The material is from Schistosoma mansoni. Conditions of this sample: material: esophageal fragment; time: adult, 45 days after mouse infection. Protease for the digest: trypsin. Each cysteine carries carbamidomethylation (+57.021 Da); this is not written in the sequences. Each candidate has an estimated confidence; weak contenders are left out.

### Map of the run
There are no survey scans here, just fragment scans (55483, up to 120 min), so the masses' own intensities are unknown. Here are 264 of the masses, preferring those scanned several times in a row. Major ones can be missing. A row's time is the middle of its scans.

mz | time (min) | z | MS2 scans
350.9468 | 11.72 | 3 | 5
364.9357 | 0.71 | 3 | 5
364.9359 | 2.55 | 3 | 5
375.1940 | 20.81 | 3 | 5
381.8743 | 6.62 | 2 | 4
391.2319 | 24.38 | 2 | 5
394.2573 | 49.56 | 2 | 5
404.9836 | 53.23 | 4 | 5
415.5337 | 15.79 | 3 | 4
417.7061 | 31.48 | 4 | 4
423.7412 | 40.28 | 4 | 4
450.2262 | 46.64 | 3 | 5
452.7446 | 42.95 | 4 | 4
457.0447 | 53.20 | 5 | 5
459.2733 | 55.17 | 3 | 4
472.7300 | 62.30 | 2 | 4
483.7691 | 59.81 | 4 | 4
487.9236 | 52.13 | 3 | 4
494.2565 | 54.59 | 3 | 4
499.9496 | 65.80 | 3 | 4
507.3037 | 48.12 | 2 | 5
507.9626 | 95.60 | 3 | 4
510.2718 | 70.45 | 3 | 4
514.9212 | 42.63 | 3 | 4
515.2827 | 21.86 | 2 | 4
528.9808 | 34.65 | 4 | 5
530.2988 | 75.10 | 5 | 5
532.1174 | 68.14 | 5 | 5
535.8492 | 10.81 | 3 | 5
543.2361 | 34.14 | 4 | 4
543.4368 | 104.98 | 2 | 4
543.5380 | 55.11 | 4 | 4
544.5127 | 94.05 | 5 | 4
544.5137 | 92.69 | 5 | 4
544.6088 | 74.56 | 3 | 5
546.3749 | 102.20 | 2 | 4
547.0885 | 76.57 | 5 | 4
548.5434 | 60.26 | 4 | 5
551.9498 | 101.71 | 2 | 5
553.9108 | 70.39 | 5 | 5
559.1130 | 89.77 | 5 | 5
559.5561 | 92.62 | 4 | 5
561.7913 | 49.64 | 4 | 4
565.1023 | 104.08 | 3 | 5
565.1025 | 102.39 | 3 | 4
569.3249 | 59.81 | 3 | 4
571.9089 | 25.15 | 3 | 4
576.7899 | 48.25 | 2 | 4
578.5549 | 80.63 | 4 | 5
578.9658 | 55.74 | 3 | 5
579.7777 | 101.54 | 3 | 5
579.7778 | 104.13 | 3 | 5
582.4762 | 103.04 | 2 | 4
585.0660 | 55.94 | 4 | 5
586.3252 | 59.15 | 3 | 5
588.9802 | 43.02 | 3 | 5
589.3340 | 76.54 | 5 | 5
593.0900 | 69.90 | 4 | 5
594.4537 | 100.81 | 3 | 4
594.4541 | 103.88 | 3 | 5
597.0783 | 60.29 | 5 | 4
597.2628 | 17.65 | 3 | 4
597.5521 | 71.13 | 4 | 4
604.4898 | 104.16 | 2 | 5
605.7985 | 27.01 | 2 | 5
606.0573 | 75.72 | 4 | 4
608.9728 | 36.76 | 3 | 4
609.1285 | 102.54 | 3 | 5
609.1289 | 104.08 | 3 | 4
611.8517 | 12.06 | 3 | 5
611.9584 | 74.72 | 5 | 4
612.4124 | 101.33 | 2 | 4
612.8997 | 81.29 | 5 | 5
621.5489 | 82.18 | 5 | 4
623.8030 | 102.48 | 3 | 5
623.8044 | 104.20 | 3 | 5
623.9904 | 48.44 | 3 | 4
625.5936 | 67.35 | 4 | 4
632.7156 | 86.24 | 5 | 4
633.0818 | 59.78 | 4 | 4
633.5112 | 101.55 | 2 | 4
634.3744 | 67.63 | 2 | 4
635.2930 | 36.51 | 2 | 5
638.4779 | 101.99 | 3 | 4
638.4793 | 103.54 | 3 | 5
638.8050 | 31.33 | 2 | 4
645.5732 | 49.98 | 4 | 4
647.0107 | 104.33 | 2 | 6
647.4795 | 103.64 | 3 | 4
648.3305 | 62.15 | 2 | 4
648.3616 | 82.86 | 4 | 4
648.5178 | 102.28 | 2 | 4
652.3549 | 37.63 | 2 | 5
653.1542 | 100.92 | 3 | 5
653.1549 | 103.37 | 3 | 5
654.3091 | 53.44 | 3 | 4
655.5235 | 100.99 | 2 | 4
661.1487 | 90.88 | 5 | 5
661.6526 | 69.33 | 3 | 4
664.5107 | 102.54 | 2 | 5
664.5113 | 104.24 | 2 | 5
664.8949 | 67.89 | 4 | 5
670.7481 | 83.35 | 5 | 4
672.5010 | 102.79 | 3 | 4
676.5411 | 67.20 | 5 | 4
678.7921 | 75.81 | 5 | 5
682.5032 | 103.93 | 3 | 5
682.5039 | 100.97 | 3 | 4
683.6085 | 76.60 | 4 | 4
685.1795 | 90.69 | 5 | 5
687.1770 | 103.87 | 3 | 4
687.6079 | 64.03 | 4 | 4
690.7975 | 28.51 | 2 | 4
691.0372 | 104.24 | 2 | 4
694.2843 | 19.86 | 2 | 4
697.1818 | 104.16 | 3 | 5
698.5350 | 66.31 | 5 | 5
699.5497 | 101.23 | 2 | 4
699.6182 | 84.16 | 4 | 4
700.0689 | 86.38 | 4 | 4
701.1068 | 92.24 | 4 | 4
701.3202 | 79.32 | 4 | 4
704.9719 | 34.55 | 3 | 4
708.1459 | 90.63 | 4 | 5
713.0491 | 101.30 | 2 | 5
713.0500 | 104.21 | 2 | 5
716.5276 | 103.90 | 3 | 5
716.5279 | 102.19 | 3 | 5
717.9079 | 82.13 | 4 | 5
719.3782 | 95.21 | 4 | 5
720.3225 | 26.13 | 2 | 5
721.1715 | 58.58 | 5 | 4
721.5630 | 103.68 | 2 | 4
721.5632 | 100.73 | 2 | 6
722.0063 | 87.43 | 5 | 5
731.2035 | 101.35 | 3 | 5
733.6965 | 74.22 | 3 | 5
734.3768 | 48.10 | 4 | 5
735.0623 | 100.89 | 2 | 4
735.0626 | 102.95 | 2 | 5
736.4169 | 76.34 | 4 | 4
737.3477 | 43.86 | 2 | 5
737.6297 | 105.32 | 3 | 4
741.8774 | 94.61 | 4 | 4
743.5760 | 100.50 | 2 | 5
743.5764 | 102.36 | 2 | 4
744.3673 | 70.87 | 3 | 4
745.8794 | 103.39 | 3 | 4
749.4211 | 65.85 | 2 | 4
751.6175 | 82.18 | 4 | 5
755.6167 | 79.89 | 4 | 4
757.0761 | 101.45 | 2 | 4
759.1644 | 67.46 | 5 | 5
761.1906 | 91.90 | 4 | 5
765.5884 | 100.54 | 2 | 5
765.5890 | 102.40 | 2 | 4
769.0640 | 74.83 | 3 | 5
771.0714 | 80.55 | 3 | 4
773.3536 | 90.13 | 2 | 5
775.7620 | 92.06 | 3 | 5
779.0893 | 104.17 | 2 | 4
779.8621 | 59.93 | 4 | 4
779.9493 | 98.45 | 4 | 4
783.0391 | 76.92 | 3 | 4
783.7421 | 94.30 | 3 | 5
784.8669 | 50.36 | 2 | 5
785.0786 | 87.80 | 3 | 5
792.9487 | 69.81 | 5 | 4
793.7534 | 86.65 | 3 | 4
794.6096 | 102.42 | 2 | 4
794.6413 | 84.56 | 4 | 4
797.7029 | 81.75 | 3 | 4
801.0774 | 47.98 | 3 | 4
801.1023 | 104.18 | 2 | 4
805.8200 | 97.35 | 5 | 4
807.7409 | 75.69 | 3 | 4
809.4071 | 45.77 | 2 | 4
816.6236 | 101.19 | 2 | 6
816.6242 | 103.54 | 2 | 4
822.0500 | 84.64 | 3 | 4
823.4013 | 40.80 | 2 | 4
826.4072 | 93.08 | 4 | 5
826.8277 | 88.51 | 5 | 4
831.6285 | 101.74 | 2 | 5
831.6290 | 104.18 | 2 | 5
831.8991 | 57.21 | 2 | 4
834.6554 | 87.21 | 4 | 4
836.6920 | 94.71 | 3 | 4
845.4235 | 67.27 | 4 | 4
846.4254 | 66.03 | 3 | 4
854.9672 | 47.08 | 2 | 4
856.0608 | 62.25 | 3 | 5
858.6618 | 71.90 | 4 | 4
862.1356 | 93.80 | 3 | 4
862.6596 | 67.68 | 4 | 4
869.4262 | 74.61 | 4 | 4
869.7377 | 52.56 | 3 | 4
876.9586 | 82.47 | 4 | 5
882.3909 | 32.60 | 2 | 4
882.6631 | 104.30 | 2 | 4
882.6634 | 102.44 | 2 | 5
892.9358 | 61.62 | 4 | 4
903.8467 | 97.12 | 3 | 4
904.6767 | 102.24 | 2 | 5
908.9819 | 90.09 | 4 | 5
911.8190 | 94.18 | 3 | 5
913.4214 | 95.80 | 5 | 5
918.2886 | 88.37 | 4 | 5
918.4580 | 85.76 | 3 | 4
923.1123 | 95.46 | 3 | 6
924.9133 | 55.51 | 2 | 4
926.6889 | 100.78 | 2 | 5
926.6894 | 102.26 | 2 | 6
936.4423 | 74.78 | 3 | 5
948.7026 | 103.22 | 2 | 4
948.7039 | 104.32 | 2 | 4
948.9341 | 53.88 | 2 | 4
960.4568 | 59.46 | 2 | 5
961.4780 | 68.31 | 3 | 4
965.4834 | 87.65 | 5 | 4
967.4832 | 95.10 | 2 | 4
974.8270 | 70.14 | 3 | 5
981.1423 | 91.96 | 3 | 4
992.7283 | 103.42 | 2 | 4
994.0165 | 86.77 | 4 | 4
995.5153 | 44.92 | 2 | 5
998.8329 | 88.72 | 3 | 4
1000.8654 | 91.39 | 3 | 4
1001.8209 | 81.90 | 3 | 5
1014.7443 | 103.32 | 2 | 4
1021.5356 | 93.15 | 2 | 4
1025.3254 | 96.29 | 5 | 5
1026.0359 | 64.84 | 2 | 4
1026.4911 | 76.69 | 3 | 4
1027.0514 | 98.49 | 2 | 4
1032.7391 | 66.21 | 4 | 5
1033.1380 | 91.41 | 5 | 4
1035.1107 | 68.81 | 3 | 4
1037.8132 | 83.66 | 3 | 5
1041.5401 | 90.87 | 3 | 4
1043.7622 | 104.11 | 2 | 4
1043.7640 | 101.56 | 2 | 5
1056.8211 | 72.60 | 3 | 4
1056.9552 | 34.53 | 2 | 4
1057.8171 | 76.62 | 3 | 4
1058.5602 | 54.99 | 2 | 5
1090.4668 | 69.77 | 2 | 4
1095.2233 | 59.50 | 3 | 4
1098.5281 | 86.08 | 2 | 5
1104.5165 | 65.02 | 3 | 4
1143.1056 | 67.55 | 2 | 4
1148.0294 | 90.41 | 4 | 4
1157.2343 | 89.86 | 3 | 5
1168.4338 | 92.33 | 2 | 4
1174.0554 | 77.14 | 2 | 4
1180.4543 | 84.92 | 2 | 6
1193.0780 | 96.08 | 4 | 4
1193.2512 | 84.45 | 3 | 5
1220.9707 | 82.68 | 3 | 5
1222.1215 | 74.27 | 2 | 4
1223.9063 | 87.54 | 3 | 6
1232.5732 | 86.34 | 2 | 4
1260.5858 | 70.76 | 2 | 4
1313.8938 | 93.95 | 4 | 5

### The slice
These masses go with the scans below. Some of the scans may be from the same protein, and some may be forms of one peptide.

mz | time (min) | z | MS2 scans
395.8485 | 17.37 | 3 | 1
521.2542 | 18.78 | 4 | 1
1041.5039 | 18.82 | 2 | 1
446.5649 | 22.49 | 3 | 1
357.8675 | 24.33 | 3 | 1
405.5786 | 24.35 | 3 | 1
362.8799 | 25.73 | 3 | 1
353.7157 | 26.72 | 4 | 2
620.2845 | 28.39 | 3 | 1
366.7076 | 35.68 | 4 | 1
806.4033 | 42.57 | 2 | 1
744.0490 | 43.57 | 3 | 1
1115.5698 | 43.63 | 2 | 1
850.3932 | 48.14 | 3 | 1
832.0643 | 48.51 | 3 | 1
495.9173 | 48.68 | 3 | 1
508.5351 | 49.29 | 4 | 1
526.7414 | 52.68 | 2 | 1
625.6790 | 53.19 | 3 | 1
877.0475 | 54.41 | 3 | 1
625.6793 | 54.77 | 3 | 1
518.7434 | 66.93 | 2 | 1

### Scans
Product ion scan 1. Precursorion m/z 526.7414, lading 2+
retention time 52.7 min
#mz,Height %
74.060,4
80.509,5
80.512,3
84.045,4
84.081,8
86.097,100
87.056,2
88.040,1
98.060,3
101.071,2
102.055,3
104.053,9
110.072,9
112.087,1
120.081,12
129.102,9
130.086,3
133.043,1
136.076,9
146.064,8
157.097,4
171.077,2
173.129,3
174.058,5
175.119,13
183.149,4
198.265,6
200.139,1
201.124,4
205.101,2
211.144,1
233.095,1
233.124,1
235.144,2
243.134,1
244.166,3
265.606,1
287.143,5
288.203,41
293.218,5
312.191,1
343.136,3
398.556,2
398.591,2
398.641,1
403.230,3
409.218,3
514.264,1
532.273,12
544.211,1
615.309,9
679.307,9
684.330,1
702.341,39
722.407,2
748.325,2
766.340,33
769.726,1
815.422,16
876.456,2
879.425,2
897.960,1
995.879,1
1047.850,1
Candidate: [Acetyl]-MLSM[Oxidation]EDIR [0.99]
Source protein: Putative calmodulin (CaM) (G4VR84)
Matched peaks: 175.119 y(1); 288.203 y(2); 403.230 y(3); 532.273 y(4); 679.307 y(5); 766.340 y(6); 879.425 y(7); 174.058 b(1); 287.143 b(2); 514.264 y(4)-18; 615.309 y(5)-64; 702.341 y(6)-64; 748.325 y(6)-18; 815.422 y(7)-64; 146.064 a(1); 173.129 int LS-28; 201.124 int LS; 84.045 immonium E-18; 86.097 immonium L/I; 88.040 immonium D; 102.055 immonium E; 104.053 immonium M; 112.087 immonium R-17

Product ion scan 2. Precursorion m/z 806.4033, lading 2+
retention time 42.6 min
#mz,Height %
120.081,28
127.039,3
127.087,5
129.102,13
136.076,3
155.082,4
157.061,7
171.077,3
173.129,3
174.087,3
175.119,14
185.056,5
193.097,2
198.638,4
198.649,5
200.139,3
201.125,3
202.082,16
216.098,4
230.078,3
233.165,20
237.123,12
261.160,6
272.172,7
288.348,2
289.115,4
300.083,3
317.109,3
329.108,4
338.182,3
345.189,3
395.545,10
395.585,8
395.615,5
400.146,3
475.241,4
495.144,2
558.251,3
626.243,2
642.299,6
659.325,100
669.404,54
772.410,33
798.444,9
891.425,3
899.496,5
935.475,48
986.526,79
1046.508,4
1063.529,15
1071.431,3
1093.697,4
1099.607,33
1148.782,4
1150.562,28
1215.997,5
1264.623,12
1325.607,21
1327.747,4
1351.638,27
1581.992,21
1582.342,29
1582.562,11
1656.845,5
Candidate: LFSNSQYLPSHYR [0.99]
Source protein: Arrestin_C domain-containing protein (A0A3Q0KKE8)
Matched peaks: 175.119 y(1); 338.182 y(2); 475.241 y(3); 659.325 y(5); 772.410 y(6); 935.475 y(7); 1063.529 y(8); 1150.562 y(9); 1351.638 y(11); 261.160 b(2); 642.299 y(5)-17; 1046.508 y(8)-17; 233.165 a(2); 174.087 int SN-28; 202.082 int SN; 216.098 int SQ; 289.115 int SNS; 120.081 immonium F; 136.076 immonium Y

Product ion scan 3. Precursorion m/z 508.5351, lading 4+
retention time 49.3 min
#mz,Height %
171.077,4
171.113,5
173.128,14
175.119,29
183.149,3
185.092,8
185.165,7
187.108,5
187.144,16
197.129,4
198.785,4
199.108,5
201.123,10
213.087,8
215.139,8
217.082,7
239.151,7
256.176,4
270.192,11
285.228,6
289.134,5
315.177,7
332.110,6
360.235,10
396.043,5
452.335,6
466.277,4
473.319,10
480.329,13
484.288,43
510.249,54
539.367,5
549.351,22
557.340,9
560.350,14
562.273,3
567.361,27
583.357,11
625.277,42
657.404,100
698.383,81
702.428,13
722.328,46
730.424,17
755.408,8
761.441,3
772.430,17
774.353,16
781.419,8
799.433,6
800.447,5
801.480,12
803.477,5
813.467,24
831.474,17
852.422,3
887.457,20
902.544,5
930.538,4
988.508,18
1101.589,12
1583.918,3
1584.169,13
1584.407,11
Candidate: RIPISYTVLTDDPSLGKR [0.99]
Source protein: Arrestin_C domain-containing protein (A0A3Q0KKE8)
Matched peaks: 175.119 y(1); 360.235 y(3); 473.319 y(4); 560.350 y(5); 657.404 y(6); 772.430 y(7); 887.457 y(8); 988.508 y(9); 1101.589 y(10); 270.192 b(2); 480.329 b(4); 567.361 b(5); 730.424 b(6); 831.474 b(7); 930.538 b(8); 755.408 y(7)-17; 549.351 b(5)-18; 813.467 b(7)-18; 452.335 a(4); 539.367 a(5); 702.428 a(6); 803.477 a(7); 902.544 a(8); 171.113 int LG; 173.128 int IS-28; 185.092 int PS; 187.144 int LT-28; 197.129 int LT-18; 201.123 int IS; 213.087 int DP; 215.139 int LT; 217.082 int TD; 332.110 int TDD
Likely co-fragmented peptide: VRLDVDTPDGFMR (3+, m/z 507.59): 256.176 b(2); 484.288 b(4); 510.249 y(4); 583.357 b(5); 625.277 y(5); 698.383 b(6); 722.328 y(6); 799.433 b(7)

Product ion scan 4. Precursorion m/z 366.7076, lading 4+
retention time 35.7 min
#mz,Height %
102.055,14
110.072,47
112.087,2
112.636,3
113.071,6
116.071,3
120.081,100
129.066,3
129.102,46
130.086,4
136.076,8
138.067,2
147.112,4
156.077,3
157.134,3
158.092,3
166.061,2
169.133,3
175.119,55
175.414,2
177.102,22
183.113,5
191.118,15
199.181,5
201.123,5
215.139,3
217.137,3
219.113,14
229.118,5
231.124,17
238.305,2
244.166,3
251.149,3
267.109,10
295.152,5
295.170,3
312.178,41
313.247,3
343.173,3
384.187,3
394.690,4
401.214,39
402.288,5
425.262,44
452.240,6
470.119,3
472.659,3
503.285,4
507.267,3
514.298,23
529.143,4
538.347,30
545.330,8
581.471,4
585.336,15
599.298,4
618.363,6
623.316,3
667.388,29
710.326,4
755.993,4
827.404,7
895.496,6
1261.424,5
Candidate: VGFKHEVEIIHR [0.99]
Source protein: Arrestin_C domain-containing protein (A0A3Q0KKE8)
Matched peaks: 175.119 y(1); 312.178 y(2); 425.262 y(3); 538.347 y(4); 667.388 y(5); 895.496 y(7); 158.092 y(1)-17; 295.152 y(2)-17; 129.102 a(2); 201.123 int EV-28; 229.118 int EV; 251.149 int IH; 267.109 int HE; 102.055 immonium E; 110.072 immonium H; 112.087 immonium R-17; 120.081 immonium F

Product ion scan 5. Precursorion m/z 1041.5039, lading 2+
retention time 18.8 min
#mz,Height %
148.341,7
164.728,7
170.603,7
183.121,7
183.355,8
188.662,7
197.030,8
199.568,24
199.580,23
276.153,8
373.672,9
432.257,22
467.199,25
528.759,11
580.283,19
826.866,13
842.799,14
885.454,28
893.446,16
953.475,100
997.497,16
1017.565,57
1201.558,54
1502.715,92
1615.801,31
Candidate: NTNHLSTISSTHQNDREK [0.90]
Source protein: Arrestin_C domain-containing protein (A0A3Q0KKE8)
Matched peaks: 276.153 y(2); 432.257 y(3); 1201.558 y(10); 1502.715 y(13); 1615.801 y(14); 467.199 b(4); 580.283 b(5)

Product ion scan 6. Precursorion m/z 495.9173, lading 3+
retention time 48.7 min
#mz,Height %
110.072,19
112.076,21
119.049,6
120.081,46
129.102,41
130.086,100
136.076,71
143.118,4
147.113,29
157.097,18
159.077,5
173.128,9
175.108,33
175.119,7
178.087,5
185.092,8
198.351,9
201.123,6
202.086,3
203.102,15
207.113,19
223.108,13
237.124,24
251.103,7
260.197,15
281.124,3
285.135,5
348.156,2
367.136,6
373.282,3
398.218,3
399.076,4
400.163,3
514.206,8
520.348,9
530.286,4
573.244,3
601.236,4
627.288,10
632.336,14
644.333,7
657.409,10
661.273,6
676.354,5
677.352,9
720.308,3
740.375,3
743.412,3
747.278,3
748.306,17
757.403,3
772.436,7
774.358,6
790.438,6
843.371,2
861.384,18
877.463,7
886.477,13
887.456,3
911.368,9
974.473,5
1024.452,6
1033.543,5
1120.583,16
Candidate: TTYSFNDHFIIK [0.99]
Source protein: Arrestin_C domain-containing protein (A0A3Q0KKE8)
Matched peaks: 147.113 y(1); 260.197 y(2); 373.282 y(3); 520.348 y(4); 657.409 y(5); 772.436 y(6); 886.477 y(7); 1033.543 y(8); 1120.583 y(9); 203.102 b(2); 129.102 y(1)-18; 130.086 y(1)-17; 185.092 b(2)-18; 348.156 b(3)-18; 175.108 a(2); 223.108 int YS-28; 251.103 int YS; 285.135 int HF; 367.136 int NDH; 398.218 int HFI; 400.163 int DHF; 514.206 int FNDH; 110.072 immonium H; 120.081 immonium F; 136.076 immonium Y

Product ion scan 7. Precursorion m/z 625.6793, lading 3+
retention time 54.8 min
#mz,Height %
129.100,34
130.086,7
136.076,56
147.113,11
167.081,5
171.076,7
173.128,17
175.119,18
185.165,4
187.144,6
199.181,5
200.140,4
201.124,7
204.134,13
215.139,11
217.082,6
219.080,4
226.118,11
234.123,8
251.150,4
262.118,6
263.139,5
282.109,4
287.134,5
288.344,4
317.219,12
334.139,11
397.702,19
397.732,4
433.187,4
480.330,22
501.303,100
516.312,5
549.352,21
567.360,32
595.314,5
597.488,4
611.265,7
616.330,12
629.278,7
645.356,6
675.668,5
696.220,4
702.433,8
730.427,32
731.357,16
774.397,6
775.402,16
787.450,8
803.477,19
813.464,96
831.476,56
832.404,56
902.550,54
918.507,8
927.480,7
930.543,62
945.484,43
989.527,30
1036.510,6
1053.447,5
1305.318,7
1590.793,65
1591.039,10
Relative to scan 3, this peptide measures about 156.10 Da lighter. Shared peaks include that scan's b(4), b(5), b(6), b(7) and b(8). Moved by the same mass: that scan's y(3) to 204.134 (y(2) here), y(4) to 317.219 (y(3) here), y(6) to 501.303 (y(5) here), y(7) to 616.330 (y(6) here), y(8) to 731.357 (y(7) here).
Candidate: RIPISYTVLTDDPSLGK [0.99]
Source protein: Arrestin_C domain-containing protein (A0A3Q0KKE8)
Matched peaks: 147.113 y(1); 204.134 y(2); 317.219 y(3); 501.303 y(5); 616.330 y(6); 731.357 y(7); 832.404 y(8); 945.484 y(9); 480.330 b(4); 567.360 b(5); 730.427 b(6); 831.476 b(7); 930.543 b(8); 130.086 y(1)-17; 927.480 y(9)-18; 175.119 b(3)-18^2+; 549.352 b(5)-18; 813.464 b(7)-18; 702.433 a(6); 803.477 a(7); 902.550 a(8); 173.128 int IS-28; 187.144 int LT-28; 201.124 int IS; 215.139 int LT; 217.082 int TD; 136.076 immonium Y

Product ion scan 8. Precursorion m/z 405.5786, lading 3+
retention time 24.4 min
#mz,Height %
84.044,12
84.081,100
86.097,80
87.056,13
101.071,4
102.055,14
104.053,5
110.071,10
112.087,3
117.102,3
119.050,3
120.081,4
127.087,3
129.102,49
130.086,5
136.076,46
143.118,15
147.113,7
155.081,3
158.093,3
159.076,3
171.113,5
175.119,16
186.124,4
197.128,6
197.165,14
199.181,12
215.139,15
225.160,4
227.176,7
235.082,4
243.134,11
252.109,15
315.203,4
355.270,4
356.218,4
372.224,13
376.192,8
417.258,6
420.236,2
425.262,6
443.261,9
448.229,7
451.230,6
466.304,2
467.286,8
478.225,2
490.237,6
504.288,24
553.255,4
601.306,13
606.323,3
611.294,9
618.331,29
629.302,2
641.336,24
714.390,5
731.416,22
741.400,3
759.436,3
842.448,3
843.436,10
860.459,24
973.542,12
Candidate: KILELNSNRK [0.99]
Source protein: Putative calmodulin (CaM) (G4VR84)
Matched peaks: 147.113 y(1); 417.258 y(3); 504.288 y(4); 618.331 y(5); 731.416 y(6); 860.459 y(7); 973.542 y(8); 355.270 b(3); 129.102 y(1)-18; 130.086 y(1)-17; 601.306 y(5)-17; 714.390 y(6)-17; 842.448 y(7)-18; 843.436 y(7)-17; 225.160 b(2)-17; 466.304 b(4)-18; 467.286 b(4)-17; 356.218 int ILE; 84.044 immonium E-18; 84.081 immonium K-17; 86.097 immonium L/I; 87.056 immonium N; 102.055 immonium E; 112.087 immonium R-17
Likely co-fragmented peptide: NHPVYYAGPAK (3+, m/z 406.21): 252.109 b(2); 315.203 y(3); 372.224 y(4); 443.261 y(5); 448.229 b(4); 606.323 y(6); 611.294 b(5)

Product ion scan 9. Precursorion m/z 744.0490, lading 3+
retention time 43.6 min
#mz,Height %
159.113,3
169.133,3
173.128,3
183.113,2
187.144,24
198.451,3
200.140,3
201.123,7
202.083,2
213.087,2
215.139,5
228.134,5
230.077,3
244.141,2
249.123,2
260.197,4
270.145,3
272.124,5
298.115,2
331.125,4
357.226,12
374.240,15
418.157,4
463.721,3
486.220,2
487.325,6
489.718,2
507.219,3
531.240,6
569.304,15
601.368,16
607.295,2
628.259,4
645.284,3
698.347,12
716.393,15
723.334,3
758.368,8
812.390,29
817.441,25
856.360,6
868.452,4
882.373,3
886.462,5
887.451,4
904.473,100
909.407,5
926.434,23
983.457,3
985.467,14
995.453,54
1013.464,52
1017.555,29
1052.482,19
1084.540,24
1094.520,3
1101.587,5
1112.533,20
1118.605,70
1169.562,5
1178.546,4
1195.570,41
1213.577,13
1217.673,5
Candidate: LSRPDENNSVTISTDNLNIK [0.99]
Source protein: Arrestin_C domain-containing protein (A0A3Q0KKE8)
Matched peaks: 260.197 y(2); 374.240 y(3); 487.325 y(4); 601.368 y(5); 716.393 y(6); 817.441 y(7); 904.473 y(8); 1017.555 y(9); 1118.605 y(10); 1217.673 y(11); 201.123 b(2); 357.226 b(3); 569.304 b(5); 698.347 b(6); 812.390 b(7); 926.434 b(8); 463.721 b(8)^2+; 1013.464 b(9); 1112.533 b(10); 1213.577 b(11); 607.295 b(11)^2+; 886.462 y(8)-18; 887.451 y(8)-17; 1101.587 y(10)-17; 183.113 b(2)-18; 909.407 b(8)-17; 995.453 b(9)-18; 1094.520 b(10)-18; 1195.570 b(11)-18; 173.128 a(2); 985.467 a(9); 1084.540 a(10); 187.144 int TI-28; 200.140 int NL-28; 202.083 int NS; 213.087 int PD; 215.139 int TI; 228.134 int NL; 230.077 int DN; 244.141 int SR; 331.125 int TDN; 418.157 int STDN

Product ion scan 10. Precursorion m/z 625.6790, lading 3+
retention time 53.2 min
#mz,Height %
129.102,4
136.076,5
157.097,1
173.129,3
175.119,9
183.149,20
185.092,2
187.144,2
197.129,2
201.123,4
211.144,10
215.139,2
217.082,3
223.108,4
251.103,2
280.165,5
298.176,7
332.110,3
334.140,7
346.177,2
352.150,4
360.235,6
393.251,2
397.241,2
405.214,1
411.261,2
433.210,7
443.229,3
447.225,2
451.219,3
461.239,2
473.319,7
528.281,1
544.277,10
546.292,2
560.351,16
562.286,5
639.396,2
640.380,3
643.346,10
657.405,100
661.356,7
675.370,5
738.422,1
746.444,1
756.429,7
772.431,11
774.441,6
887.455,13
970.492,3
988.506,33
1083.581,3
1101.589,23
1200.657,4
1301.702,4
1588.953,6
Against scan 3, the neutral mass is about 156.10 Da lighter. The peaks in common include that scan's y(3), y(4), y(5), y(6), y(7), y(8), y(9) and y(10). Shifted by that mass: scan 3's b(5) to 411.261 (b(4) here), b(7) to 675.370 (b(6) here), b(8) to 774.441 (b(7) here).
Candidate: IPISYTVLTDDPSLGKR [0.95]
Source protein: Arrestin_C domain-containing protein (A0A3Q0KKE8)
Matched peaks: 175.119 y(1); 360.235 y(3); 473.319 y(4); 560.351 y(5); 657.405 y(6); 772.431 y(7); 887.455 y(8); 988.506 y(9); 1101.589 y(10); 1200.657 y(11); 1301.702 y(12); 211.144 b(2); 411.261 b(4); 675.370 b(6); 774.441 b(7); 639.396 y(6)-18; 640.380 y(6)-17; 970.492 y(9)-18; 1083.581 y(10)-18; 393.251 b(4)-18; 756.429 b(7)-18; 183.149 a(2); 746.444 a(7); 157.097 int PS-28; 173.129 int IS-28; 185.092 int PS; 187.144 int LT-28; 197.129 int LT-18; 201.123 int IS; 215.139 int LT; 217.082 int TD; 223.108 int SY-28; 251.103 int SY; 280.165 int PIS-18; 298.176 int PIS; 332.110 int TDD; 334.140 int SYT-18; 352.150 int SYT; 451.219 int SYTV; 461.239 int PISY; 562.286 int PISYT; 661.356 int PISYTV; 136.076 immonium Y

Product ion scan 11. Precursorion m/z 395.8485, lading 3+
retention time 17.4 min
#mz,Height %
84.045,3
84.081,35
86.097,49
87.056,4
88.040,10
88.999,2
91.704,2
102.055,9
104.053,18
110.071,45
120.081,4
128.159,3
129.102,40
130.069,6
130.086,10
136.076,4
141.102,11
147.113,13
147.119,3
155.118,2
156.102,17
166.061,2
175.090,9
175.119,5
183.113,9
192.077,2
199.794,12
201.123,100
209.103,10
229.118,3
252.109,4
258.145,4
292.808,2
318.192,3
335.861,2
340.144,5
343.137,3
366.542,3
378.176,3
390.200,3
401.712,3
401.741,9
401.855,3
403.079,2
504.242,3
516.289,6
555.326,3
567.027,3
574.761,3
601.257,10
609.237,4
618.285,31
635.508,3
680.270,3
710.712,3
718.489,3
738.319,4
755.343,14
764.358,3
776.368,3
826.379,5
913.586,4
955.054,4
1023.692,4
Candidate: DIMAHNNNEK [0.99]
Source protein: Arrestin_C domain-containing protein (A0A3Q0KKE8)
Matched peaks: 147.113 y(1); 390.200 y(3); 504.242 y(4); 618.285 y(5); 755.343 y(6); 378.176 y(6)^2+; 826.379 y(7); 229.118 b(2); 129.102 y(1)-18; 130.086 y(1)-17; 258.145 y(2)-18; 130.069 y(2)-17^2+; 601.257 y(5)-17; 738.319 y(6)-17; 88.040 a(1); 201.123 a(2); 209.103 int AH; 252.109 int HN; 340.144 int MAH; 343.137 int NNN; 84.045 immonium E-18; 84.081 immonium K-17; 86.097 immonium L/I; 87.056 immonium N; 102.055 immonium E; 104.053 immonium M; 110.071 immonium H

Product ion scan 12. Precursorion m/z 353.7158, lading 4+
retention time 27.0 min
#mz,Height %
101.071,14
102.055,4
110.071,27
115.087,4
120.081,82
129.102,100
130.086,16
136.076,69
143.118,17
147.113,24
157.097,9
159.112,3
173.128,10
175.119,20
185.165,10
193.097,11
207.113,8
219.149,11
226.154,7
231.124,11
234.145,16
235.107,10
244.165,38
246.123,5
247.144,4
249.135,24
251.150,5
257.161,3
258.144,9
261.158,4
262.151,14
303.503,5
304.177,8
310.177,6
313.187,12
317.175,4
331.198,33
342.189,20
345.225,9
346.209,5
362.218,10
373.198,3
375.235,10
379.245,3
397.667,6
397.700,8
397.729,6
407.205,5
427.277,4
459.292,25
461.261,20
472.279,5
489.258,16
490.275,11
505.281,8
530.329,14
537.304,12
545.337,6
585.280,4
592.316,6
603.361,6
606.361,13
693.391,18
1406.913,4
Candidate: KHIQLVYAKPSK [0.99]
Source protein: Arrestin_C domain-containing protein (A0A3Q0KKE8)
Matched peaks: 147.113 y(1); 234.145 y(2); 331.198 y(3); 459.292 y(4); 530.329 y(5); 693.391 y(6); 379.245 b(3); 129.102 y(1)-18; 130.086 y(1)-17; 313.187 y(3)-18; 157.097 y(3)-18^2+; 249.135 b(2)-17; 362.218 b(3)-17; 490.275 b(4)-17; 603.361 b(5)-17; 101.071 immonium Q; 110.071 immonium H; 136.076 immonium Y

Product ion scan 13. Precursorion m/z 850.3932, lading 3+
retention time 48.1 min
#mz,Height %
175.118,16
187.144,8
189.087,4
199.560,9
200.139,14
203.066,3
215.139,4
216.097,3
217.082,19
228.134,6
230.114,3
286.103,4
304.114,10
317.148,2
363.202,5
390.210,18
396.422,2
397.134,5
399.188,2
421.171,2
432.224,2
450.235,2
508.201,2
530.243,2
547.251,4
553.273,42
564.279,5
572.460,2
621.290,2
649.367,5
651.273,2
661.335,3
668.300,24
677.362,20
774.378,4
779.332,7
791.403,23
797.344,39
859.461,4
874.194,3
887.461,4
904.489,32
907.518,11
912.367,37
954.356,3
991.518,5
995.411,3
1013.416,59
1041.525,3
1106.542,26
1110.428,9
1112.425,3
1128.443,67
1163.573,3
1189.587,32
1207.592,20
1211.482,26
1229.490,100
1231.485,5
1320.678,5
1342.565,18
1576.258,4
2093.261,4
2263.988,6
Candidate: KAYSNINLSDTLTDTDEDYSQR [0.99]
Source protein: Arrestin_C domain-containing protein (A0A3Q0KKE8)
Matched peaks: 175.118 y(1); 390.210 y(3); 553.273 y(4); 668.300 y(5); 797.344 y(6); 912.367 y(7); 1013.416 y(8); 1128.443 y(9); 1229.490 y(10); 1342.565 y(11); 200.139 b(2); 363.202 b(3); 450.235 b(4); 564.279 b(5); 677.362 b(6); 791.403 b(7); 904.489 b(8); 991.518 b(9); 1106.542 b(10); 1207.592 b(11); 1320.678 b(12); 651.273 y(5)-17; 779.332 y(6)-18; 995.411 y(8)-18; 1110.428 y(9)-18; 1211.482 y(10)-18; 432.224 b(4)-18; 547.251 b(5)-17; 774.378 b(7)-17; 887.461 b(8)-17; 1189.587 b(11)-18; 649.367 a(6); 187.144 int TL-28; 189.087 int DT-28; 203.066 int SD; 215.139 int TL; 216.097 int SQ; 217.082 int DT; 228.134 int NI; 286.103 int SDT-18; 304.114 int SDT

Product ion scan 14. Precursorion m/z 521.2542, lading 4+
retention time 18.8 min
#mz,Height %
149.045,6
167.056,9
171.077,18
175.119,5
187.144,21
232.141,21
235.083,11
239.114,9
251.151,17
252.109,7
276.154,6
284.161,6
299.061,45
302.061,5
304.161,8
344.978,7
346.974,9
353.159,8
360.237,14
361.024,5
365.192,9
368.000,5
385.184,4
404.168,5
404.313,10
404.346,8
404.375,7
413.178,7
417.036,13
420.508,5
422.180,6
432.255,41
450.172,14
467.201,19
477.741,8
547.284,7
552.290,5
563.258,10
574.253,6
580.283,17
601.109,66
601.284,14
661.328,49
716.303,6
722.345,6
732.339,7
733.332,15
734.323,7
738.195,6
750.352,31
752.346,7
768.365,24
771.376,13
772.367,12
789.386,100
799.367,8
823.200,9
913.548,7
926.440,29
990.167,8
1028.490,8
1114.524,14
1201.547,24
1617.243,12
Same neutral mass as scan 5, at another charge and at about the same time. The peaks in common include that scan's b(4), b(5), y(2), y(3) and y(10).
Candidate: NTNHLSTISSTHQNDREK [0.99]
Source protein: Arrestin_C domain-containing protein (A0A3Q0KKE8)
Matched peaks: 276.154 y(2); 432.255 y(3); 547.284 y(4); 661.328 y(5); 789.386 y(6); 926.440 y(7); 1114.524 y(9); 1201.547 y(10); 601.284 y(10)^2+; 467.201 b(4); 580.283 b(5); 768.365 b(7); 771.376 y(6)-18; 772.367 y(6)-17; 450.172 b(4)-17; 563.258 b(5)-17; 750.352 b(7)-18; 552.290 a(5); 239.114 int TH; 251.151 int HL; 252.109 int NH; 353.159 int TNH; 365.192 int NHL; 413.178 int SSTH

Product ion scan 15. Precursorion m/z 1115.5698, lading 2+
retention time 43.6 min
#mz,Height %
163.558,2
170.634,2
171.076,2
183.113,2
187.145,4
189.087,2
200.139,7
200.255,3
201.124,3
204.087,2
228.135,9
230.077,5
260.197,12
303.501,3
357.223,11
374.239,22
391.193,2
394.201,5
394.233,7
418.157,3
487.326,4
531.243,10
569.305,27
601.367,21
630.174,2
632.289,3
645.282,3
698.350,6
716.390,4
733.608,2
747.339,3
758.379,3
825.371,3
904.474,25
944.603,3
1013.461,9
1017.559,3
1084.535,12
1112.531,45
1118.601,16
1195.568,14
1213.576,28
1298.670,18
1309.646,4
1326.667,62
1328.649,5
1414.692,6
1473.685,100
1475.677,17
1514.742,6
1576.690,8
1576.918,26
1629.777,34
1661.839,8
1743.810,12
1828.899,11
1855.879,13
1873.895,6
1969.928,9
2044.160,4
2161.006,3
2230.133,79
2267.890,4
The same neutral mass as scan 9, in a different charge state and at about the same time. Recurring here: scan 9's y(2), y(3), y(4), y(5), y(6), y(8), y(9) and y(10).
Candidate: LSRPDENNSVTISTDNLNIK [0.99]
Source protein: Arrestin_C domain-containing protein (A0A3Q0KKE8)
Matched peaks: 260.197 y(2); 374.239 y(3); 487.326 y(4); 601.367 y(5); 716.390 y(6); 904.474 y(8); 1017.559 y(9); 1118.601 y(10); 1661.839 y(15); 1873.895 y(17); 201.124 b(2); 357.223 b(3); 569.305 b(5); 698.350 b(6); 1013.461 b(9); 1112.531 b(10); 1213.576 b(11); 1326.667 b(12); 1514.742 b(14); 1629.777 b(15); 1743.810 b(16); 758.379 y(14)-17^2+; 1855.879 y(17)-18; 183.113 b(2)-18; 1195.568 b(11)-18; 1309.646 b(12)-17; 1084.535 a(10); 1298.670 a(12); 2230.133 prec; 171.076 int ST-18; 189.087 int ST; 200.139 int NL-28; 228.135 int NL; 230.077 int DN; 418.157 int STDN

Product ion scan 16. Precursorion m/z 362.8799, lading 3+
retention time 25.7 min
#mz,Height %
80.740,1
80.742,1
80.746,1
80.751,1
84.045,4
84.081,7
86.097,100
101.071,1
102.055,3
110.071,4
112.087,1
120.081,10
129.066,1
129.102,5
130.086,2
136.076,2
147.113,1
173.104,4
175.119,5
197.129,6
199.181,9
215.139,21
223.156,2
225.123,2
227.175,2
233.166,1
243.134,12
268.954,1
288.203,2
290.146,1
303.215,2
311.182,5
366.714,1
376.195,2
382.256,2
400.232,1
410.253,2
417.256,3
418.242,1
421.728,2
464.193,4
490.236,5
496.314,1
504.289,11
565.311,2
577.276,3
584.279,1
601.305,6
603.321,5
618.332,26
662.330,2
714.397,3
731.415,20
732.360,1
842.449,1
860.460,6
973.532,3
Against scan 8, this peptide measures about 128.10 Da lighter. The peaks in common include that scan's y(1), y(3), y(4), y(5), y(6) and y(7). Shifted by that mass: that scan's b(3) to 227.175 (b(2) here).
Candidate: ILELNSNRK [0.99]
Source protein: Putative calmodulin (CaM) (G4VR84)
Matched peaks: 147.113 y(1); 303.215 y(2); 417.256 y(3); 504.289 y(4); 618.332 y(5); 731.415 y(6); 860.460 y(7); 227.175 b(2); 129.102 y(1)-18; 130.086 y(1)-17; 400.232 y(3)-17; 601.305 y(5)-17; 714.397 y(6)-17; 842.449 y(7)-18; 421.728 y(7)-18^2+; 199.181 a(2); 215.139 int LE-28; 225.123 int LE-18; 243.134 int LE; 84.045 immonium E-18; 84.081 immonium K-17; 86.097 immonium L/I; 102.055 immonium E; 112.087 immonium R-17

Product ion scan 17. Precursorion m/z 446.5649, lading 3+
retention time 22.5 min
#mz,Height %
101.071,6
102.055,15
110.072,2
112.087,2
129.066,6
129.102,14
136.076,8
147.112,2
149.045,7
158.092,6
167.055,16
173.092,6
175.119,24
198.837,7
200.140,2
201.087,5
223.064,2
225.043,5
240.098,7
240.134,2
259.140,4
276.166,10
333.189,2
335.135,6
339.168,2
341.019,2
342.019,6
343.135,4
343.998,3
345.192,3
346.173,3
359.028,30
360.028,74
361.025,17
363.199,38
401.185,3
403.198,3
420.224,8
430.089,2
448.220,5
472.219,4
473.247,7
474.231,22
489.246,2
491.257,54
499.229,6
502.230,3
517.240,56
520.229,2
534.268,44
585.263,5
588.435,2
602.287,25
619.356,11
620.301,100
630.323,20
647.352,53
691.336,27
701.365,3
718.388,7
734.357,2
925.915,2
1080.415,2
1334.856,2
Candidate: KAYGNLAEQSTR [0.99]
Source protein: Arrestin_C domain-containing protein (A0A3Q0KKE8)
Matched peaks: 175.119 y(1); 276.166 y(2); 491.257 y(4); 620.301 y(5); 691.336 y(6); 346.173 y(6)^2+; 200.140 b(2); 363.199 b(3); 420.224 b(4); 534.268 b(5); 647.352 b(6); 718.388 b(7); 158.092 y(1)-17; 259.140 y(2)-17; 473.247 y(4)-18; 474.231 y(4)-17; 602.287 y(5)-18; 345.192 b(3)-18; 403.198 b(4)-17; 517.240 b(5)-17; 630.323 b(6)-17; 701.365 b(7)-17; 619.356 a(6); 173.092 int AE-28; 201.087 int AE; 335.135 int YGN; 448.220 int YGNL; 101.071 immonium Q; 102.055 immonium E; 112.087 immonium R-17; 136.076 immonium Y

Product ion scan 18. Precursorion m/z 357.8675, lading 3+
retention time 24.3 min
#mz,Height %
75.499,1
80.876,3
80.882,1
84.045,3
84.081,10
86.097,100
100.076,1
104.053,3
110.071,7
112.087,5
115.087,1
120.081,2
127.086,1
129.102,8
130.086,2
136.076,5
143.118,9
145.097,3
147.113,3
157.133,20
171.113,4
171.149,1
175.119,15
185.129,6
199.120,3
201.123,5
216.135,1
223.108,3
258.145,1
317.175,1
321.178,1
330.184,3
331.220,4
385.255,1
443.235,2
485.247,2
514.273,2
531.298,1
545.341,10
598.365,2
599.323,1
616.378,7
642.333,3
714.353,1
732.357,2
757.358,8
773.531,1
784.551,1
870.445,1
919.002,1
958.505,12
Candidate: no confident match

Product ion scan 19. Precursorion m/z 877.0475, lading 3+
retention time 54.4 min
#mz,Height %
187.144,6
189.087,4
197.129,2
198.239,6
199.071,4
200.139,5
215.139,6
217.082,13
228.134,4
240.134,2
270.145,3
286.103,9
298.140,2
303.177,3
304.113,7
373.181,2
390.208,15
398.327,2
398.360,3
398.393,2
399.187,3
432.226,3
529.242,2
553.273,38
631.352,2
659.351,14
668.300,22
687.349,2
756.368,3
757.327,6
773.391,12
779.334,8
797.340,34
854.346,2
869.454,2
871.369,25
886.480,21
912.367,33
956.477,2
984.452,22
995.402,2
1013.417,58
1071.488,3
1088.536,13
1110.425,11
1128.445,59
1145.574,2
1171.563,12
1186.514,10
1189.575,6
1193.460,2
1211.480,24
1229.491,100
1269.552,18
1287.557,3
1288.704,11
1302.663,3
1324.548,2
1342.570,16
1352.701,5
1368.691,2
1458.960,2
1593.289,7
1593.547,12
Against scan 13, this peptide measures about 79.96 Da heavier. Recurring here: that scan's y(4), y(5), y(6), y(7), y(8), y(9), y(10) and y(11). Shifted by that mass: that scan's b(6) to 757.327, b(7) to 871.369, b(8) to 984.452, b(9) to 1071.488, b(10) to 1186.514.
Candidate: KAYS[Phospho]NINLSDTLTDTDEDYSQR [0.98]
Source protein: Arrestin_C domain-containing protein (A0A3Q0KKE8)
Matched peaks: 303.177 y(2); 390.208 y(3); 553.273 y(4); 668.300 y(5); 797.340 y(6); 912.367 y(7); 1013.417 y(8); 1128.445 y(9); 1229.491 y(10); 1342.570 y(11); 200.139 b(2); 757.327 b(6); 871.369 b(7); 984.452 b(8); 1071.488 b(9); 1186.514 b(10); 1287.557 b(11); 373.181 y(3)-17; 779.334 y(6)-18; 995.402 y(8)-18; 1110.425 y(9)-18; 1211.480 y(10)-18; 432.226 b(4)-98; 659.351 b(6)-98; 773.391 b(7)-98; 854.346 b(7)-17; 886.480 b(8)-98; 1088.536 b(10)-98; 1189.575 b(11)-98; 1269.552 b(11)-18; 1302.663 b(12)-98; 187.144 int TL-28; 189.087 int DT-28; 197.129 int TL-18; 199.071 int DT-18; 215.139 int TL; 217.082 int DT; 228.134 int NI; 286.103 int SDT-18; 304.113 int SDT

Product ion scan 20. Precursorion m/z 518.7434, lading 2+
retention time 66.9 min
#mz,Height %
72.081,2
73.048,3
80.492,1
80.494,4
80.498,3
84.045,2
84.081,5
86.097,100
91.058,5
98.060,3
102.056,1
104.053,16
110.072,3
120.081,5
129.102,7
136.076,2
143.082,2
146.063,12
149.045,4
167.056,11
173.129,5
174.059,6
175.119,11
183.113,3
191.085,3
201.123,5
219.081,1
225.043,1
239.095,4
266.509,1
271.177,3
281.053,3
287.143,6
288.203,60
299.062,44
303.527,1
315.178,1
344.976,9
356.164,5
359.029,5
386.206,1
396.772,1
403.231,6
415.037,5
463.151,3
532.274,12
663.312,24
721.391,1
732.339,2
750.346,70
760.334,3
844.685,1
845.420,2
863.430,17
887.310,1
Against scan 1, the neutral mass is about 16.00 Da lighter. Shared peaks include scan 1's b(1), b(2), y(1), y(2), y(3) and y(4). Shifted by that mass: that scan's y(5) to 663.312, y(6) to 750.346, y(7) to 863.430.
Candidate: [Acetyl]-MLSMEDIR [0.99]
Source protein: Putative calmodulin (CaM) (G4VR84)
Matched peaks: 175.119 y(1); 288.203 y(2); 403.231 y(3); 532.274 y(4); 663.312 y(5); 750.346 y(6); 863.430 y(7); 174.059 b(1); 287.143 b(2); 271.177 y(2)-17; 386.206 y(3)-17; 732.339 y(6)-18; 845.420 y(7)-18; 356.164 b(3)-18; 146.063 a(1); 173.129 int LS-28; 183.113 int LS-18; 191.085 int SM-28; 201.123 int LS; 219.081 int SM; 463.151 int SMED; 84.045 immonium E-18; 86.097 immonium L/I; 102.056 immonium E; 104.053 immonium M

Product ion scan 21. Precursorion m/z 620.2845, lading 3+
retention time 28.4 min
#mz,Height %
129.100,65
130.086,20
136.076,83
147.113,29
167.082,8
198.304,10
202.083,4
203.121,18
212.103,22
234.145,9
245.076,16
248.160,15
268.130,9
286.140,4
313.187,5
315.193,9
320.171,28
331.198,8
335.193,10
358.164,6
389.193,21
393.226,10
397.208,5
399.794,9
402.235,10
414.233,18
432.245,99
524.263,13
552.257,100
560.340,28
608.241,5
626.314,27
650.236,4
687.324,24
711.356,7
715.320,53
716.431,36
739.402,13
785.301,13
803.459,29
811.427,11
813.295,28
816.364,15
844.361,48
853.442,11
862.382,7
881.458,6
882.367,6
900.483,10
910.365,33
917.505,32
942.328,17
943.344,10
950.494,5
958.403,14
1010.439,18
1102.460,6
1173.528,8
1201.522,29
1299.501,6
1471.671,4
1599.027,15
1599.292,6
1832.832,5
Candidate: RYS[Phospho]YYENSGVKPSTK [0.99]
Source protein: Arrestin_C domain-containing protein (A0A3Q0KKE8)
Matched peaks: 147.113 y(1); 248.160 y(2); 335.193 y(3); 432.245 y(4); 560.340 y(5); 716.431 y(7); 803.459 y(8); 402.235 y(8)^2+; 917.505 y(9); 320.171 b(2); 650.236 b(4); 813.295 b(5); 1299.501 b(10); 130.086 y(1)-17; 414.233 y(4)-18; 393.226 y(8)-18^2+; 900.483 y(9)-17; 389.193 b(3)-98; 552.257 b(4)-98; 715.320 b(5)-98; 358.164 b(5)-98^2+; 844.361 b(6)-98; 958.403 b(7)-98; 1102.460 b(9)-98; 1201.522 b(10)-98; 785.301 a(5); 202.083 int NS; 268.130 int PST-18; 286.140 int PST; 313.187 int KPS; 136.076 immonium Y

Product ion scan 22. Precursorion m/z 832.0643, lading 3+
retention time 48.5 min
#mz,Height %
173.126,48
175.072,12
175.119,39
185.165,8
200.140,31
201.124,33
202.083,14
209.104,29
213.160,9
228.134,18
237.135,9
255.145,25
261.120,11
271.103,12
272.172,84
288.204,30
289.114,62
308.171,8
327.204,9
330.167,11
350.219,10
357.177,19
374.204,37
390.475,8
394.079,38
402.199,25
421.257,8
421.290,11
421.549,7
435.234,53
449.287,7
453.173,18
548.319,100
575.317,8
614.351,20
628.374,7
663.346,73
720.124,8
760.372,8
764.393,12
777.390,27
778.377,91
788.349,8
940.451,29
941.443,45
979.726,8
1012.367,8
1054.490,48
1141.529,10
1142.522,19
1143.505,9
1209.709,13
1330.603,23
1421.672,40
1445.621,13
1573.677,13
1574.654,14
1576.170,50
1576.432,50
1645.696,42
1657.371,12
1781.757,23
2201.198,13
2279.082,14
Candidate: SSNIVIVHAEDSTSNYNDIYPR [0.99]
Source protein: Arrestin_C domain-containing protein (A0A3Q0KKE8)
Matched peaks: 175.119 y(1); 272.172 y(2); 435.234 y(3); 548.319 y(4); 663.346 y(5); 777.390 y(6); 940.451 y(7); 1054.490 y(8); 1141.529 y(9); 1573.677 y(13); 1781.757 y(15); 175.072 b(2); 289.114 b(3); 402.199 b(4); 614.351 b(6); 255.145 y(2)-17; 271.103 b(3)-18; 261.120 a(3); 374.204 a(4); 185.165 int IV-28; 200.140 int NI-28; 202.083 int SN; 209.104 int HA; 213.160 int IV; 228.134 int NI; 237.135 int VH; 308.171 int VHA; 327.204 int NIV; 350.219 int IVH; 421.257 int IVHA; 449.287 int VIVH; 453.173 int HAED

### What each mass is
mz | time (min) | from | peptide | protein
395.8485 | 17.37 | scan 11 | DIMAHNNNEK | Arrestin_C domain-containing protein (A0A3Q0KKE8)
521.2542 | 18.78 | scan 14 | NTNHLSTISSTHQNDREK | Arrestin_C domain-containing protein (A0A3Q0KKE8)
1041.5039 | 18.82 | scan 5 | NTNHLSTISSTHQNDREK | Arrestin_C domain-containing protein (A0A3Q0KKE8)
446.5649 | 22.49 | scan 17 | KAYGNLAEQSTR | Arrestin_C domain-containing protein (A0A3Q0KKE8)
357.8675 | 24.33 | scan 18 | unknown | -
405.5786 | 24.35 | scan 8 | KILELNSNRK | Putative calmodulin (CaM) (G4VR84)
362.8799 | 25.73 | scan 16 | ILELNSNRK | Putative calmodulin (CaM) (G4VR84)
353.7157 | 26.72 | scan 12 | KHIQLVYAKPSK | Arrestin_C domain-containing protein (A0A3Q0KKE8)
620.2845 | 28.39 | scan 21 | RYS[Phospho]YYENSGVKPSTK | Arrestin_C domain-containing protein (A0A3Q0KKE8)
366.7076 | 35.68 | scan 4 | VGFKHEVEIIHR | Arrestin_C domain-containing protein (A0A3Q0KKE8)
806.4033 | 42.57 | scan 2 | LFSNSQYLPSHYR | Arrestin_C domain-containing protein (A0A3Q0KKE8)
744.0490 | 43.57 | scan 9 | LSRPDENNSVTISTDNLNIK | Arrestin_C domain-containing protein (A0A3Q0KKE8)
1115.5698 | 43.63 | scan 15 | LSRPDENNSVTISTDNLNIK | Arrestin_C domain-containing protein (A0A3Q0KKE8)
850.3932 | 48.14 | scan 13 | KAYSNINLSDTLTDTDEDYSQR | Arrestin_C domain-containing protein (A0A3Q0KKE8)
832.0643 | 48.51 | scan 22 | SSNIVIVHAEDSTSNYNDIYPR | Arrestin_C domain-containing protein (A0A3Q0KKE8)
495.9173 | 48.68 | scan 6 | TTYSFNDHFIIK | Arrestin_C domain-containing protein (A0A3Q0KKE8)
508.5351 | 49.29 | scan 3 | RIPISYTVLTDDPSLGKR | Arrestin_C domain-containing protein (A0A3Q0KKE8)
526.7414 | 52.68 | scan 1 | [Acetyl]-MLSM[Oxidation]EDIR | Putative calmodulin (CaM) (G4VR84)
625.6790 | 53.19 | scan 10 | IPISYTVLTDDPSLGKR | Arrestin_C domain-containing protein (A0A3Q0KKE8)
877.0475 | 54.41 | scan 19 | KAYS[Phospho]NINLSDTLTDTDEDYSQR | Arrestin_C domain-containing protein (A0A3Q0KKE8)
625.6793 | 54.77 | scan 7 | RIPISYTVLTDDPSLGK | Arrestin_C domain-containing protein (A0A3Q0KKE8)
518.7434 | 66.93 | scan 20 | [Acetyl]-MLSMEDIR | Putative calmodulin (CaM) (G4VR84)

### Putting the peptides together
- Scans 1, 8, 16 and 20: 3 peptides of Putative calmodulin (CaM) (G4VR84). These scans cover residues 1-8 and 29-38 of its 70 residues.
- Scans 2, 3, 4, 5, 6, 7, 9, 10, 11, 12, 13, 14, 15, 17, 19, 21 and 22: 14 peptides of Arrestin_C domain-containing protein (A0A3Q0KKE8). These scans cover residues 4-21, 33-66, 69-83, 246-267, 291-302, 306-315, 336-347, 430-447, 511-522, 531-550 and 672-684 of its 800 residues.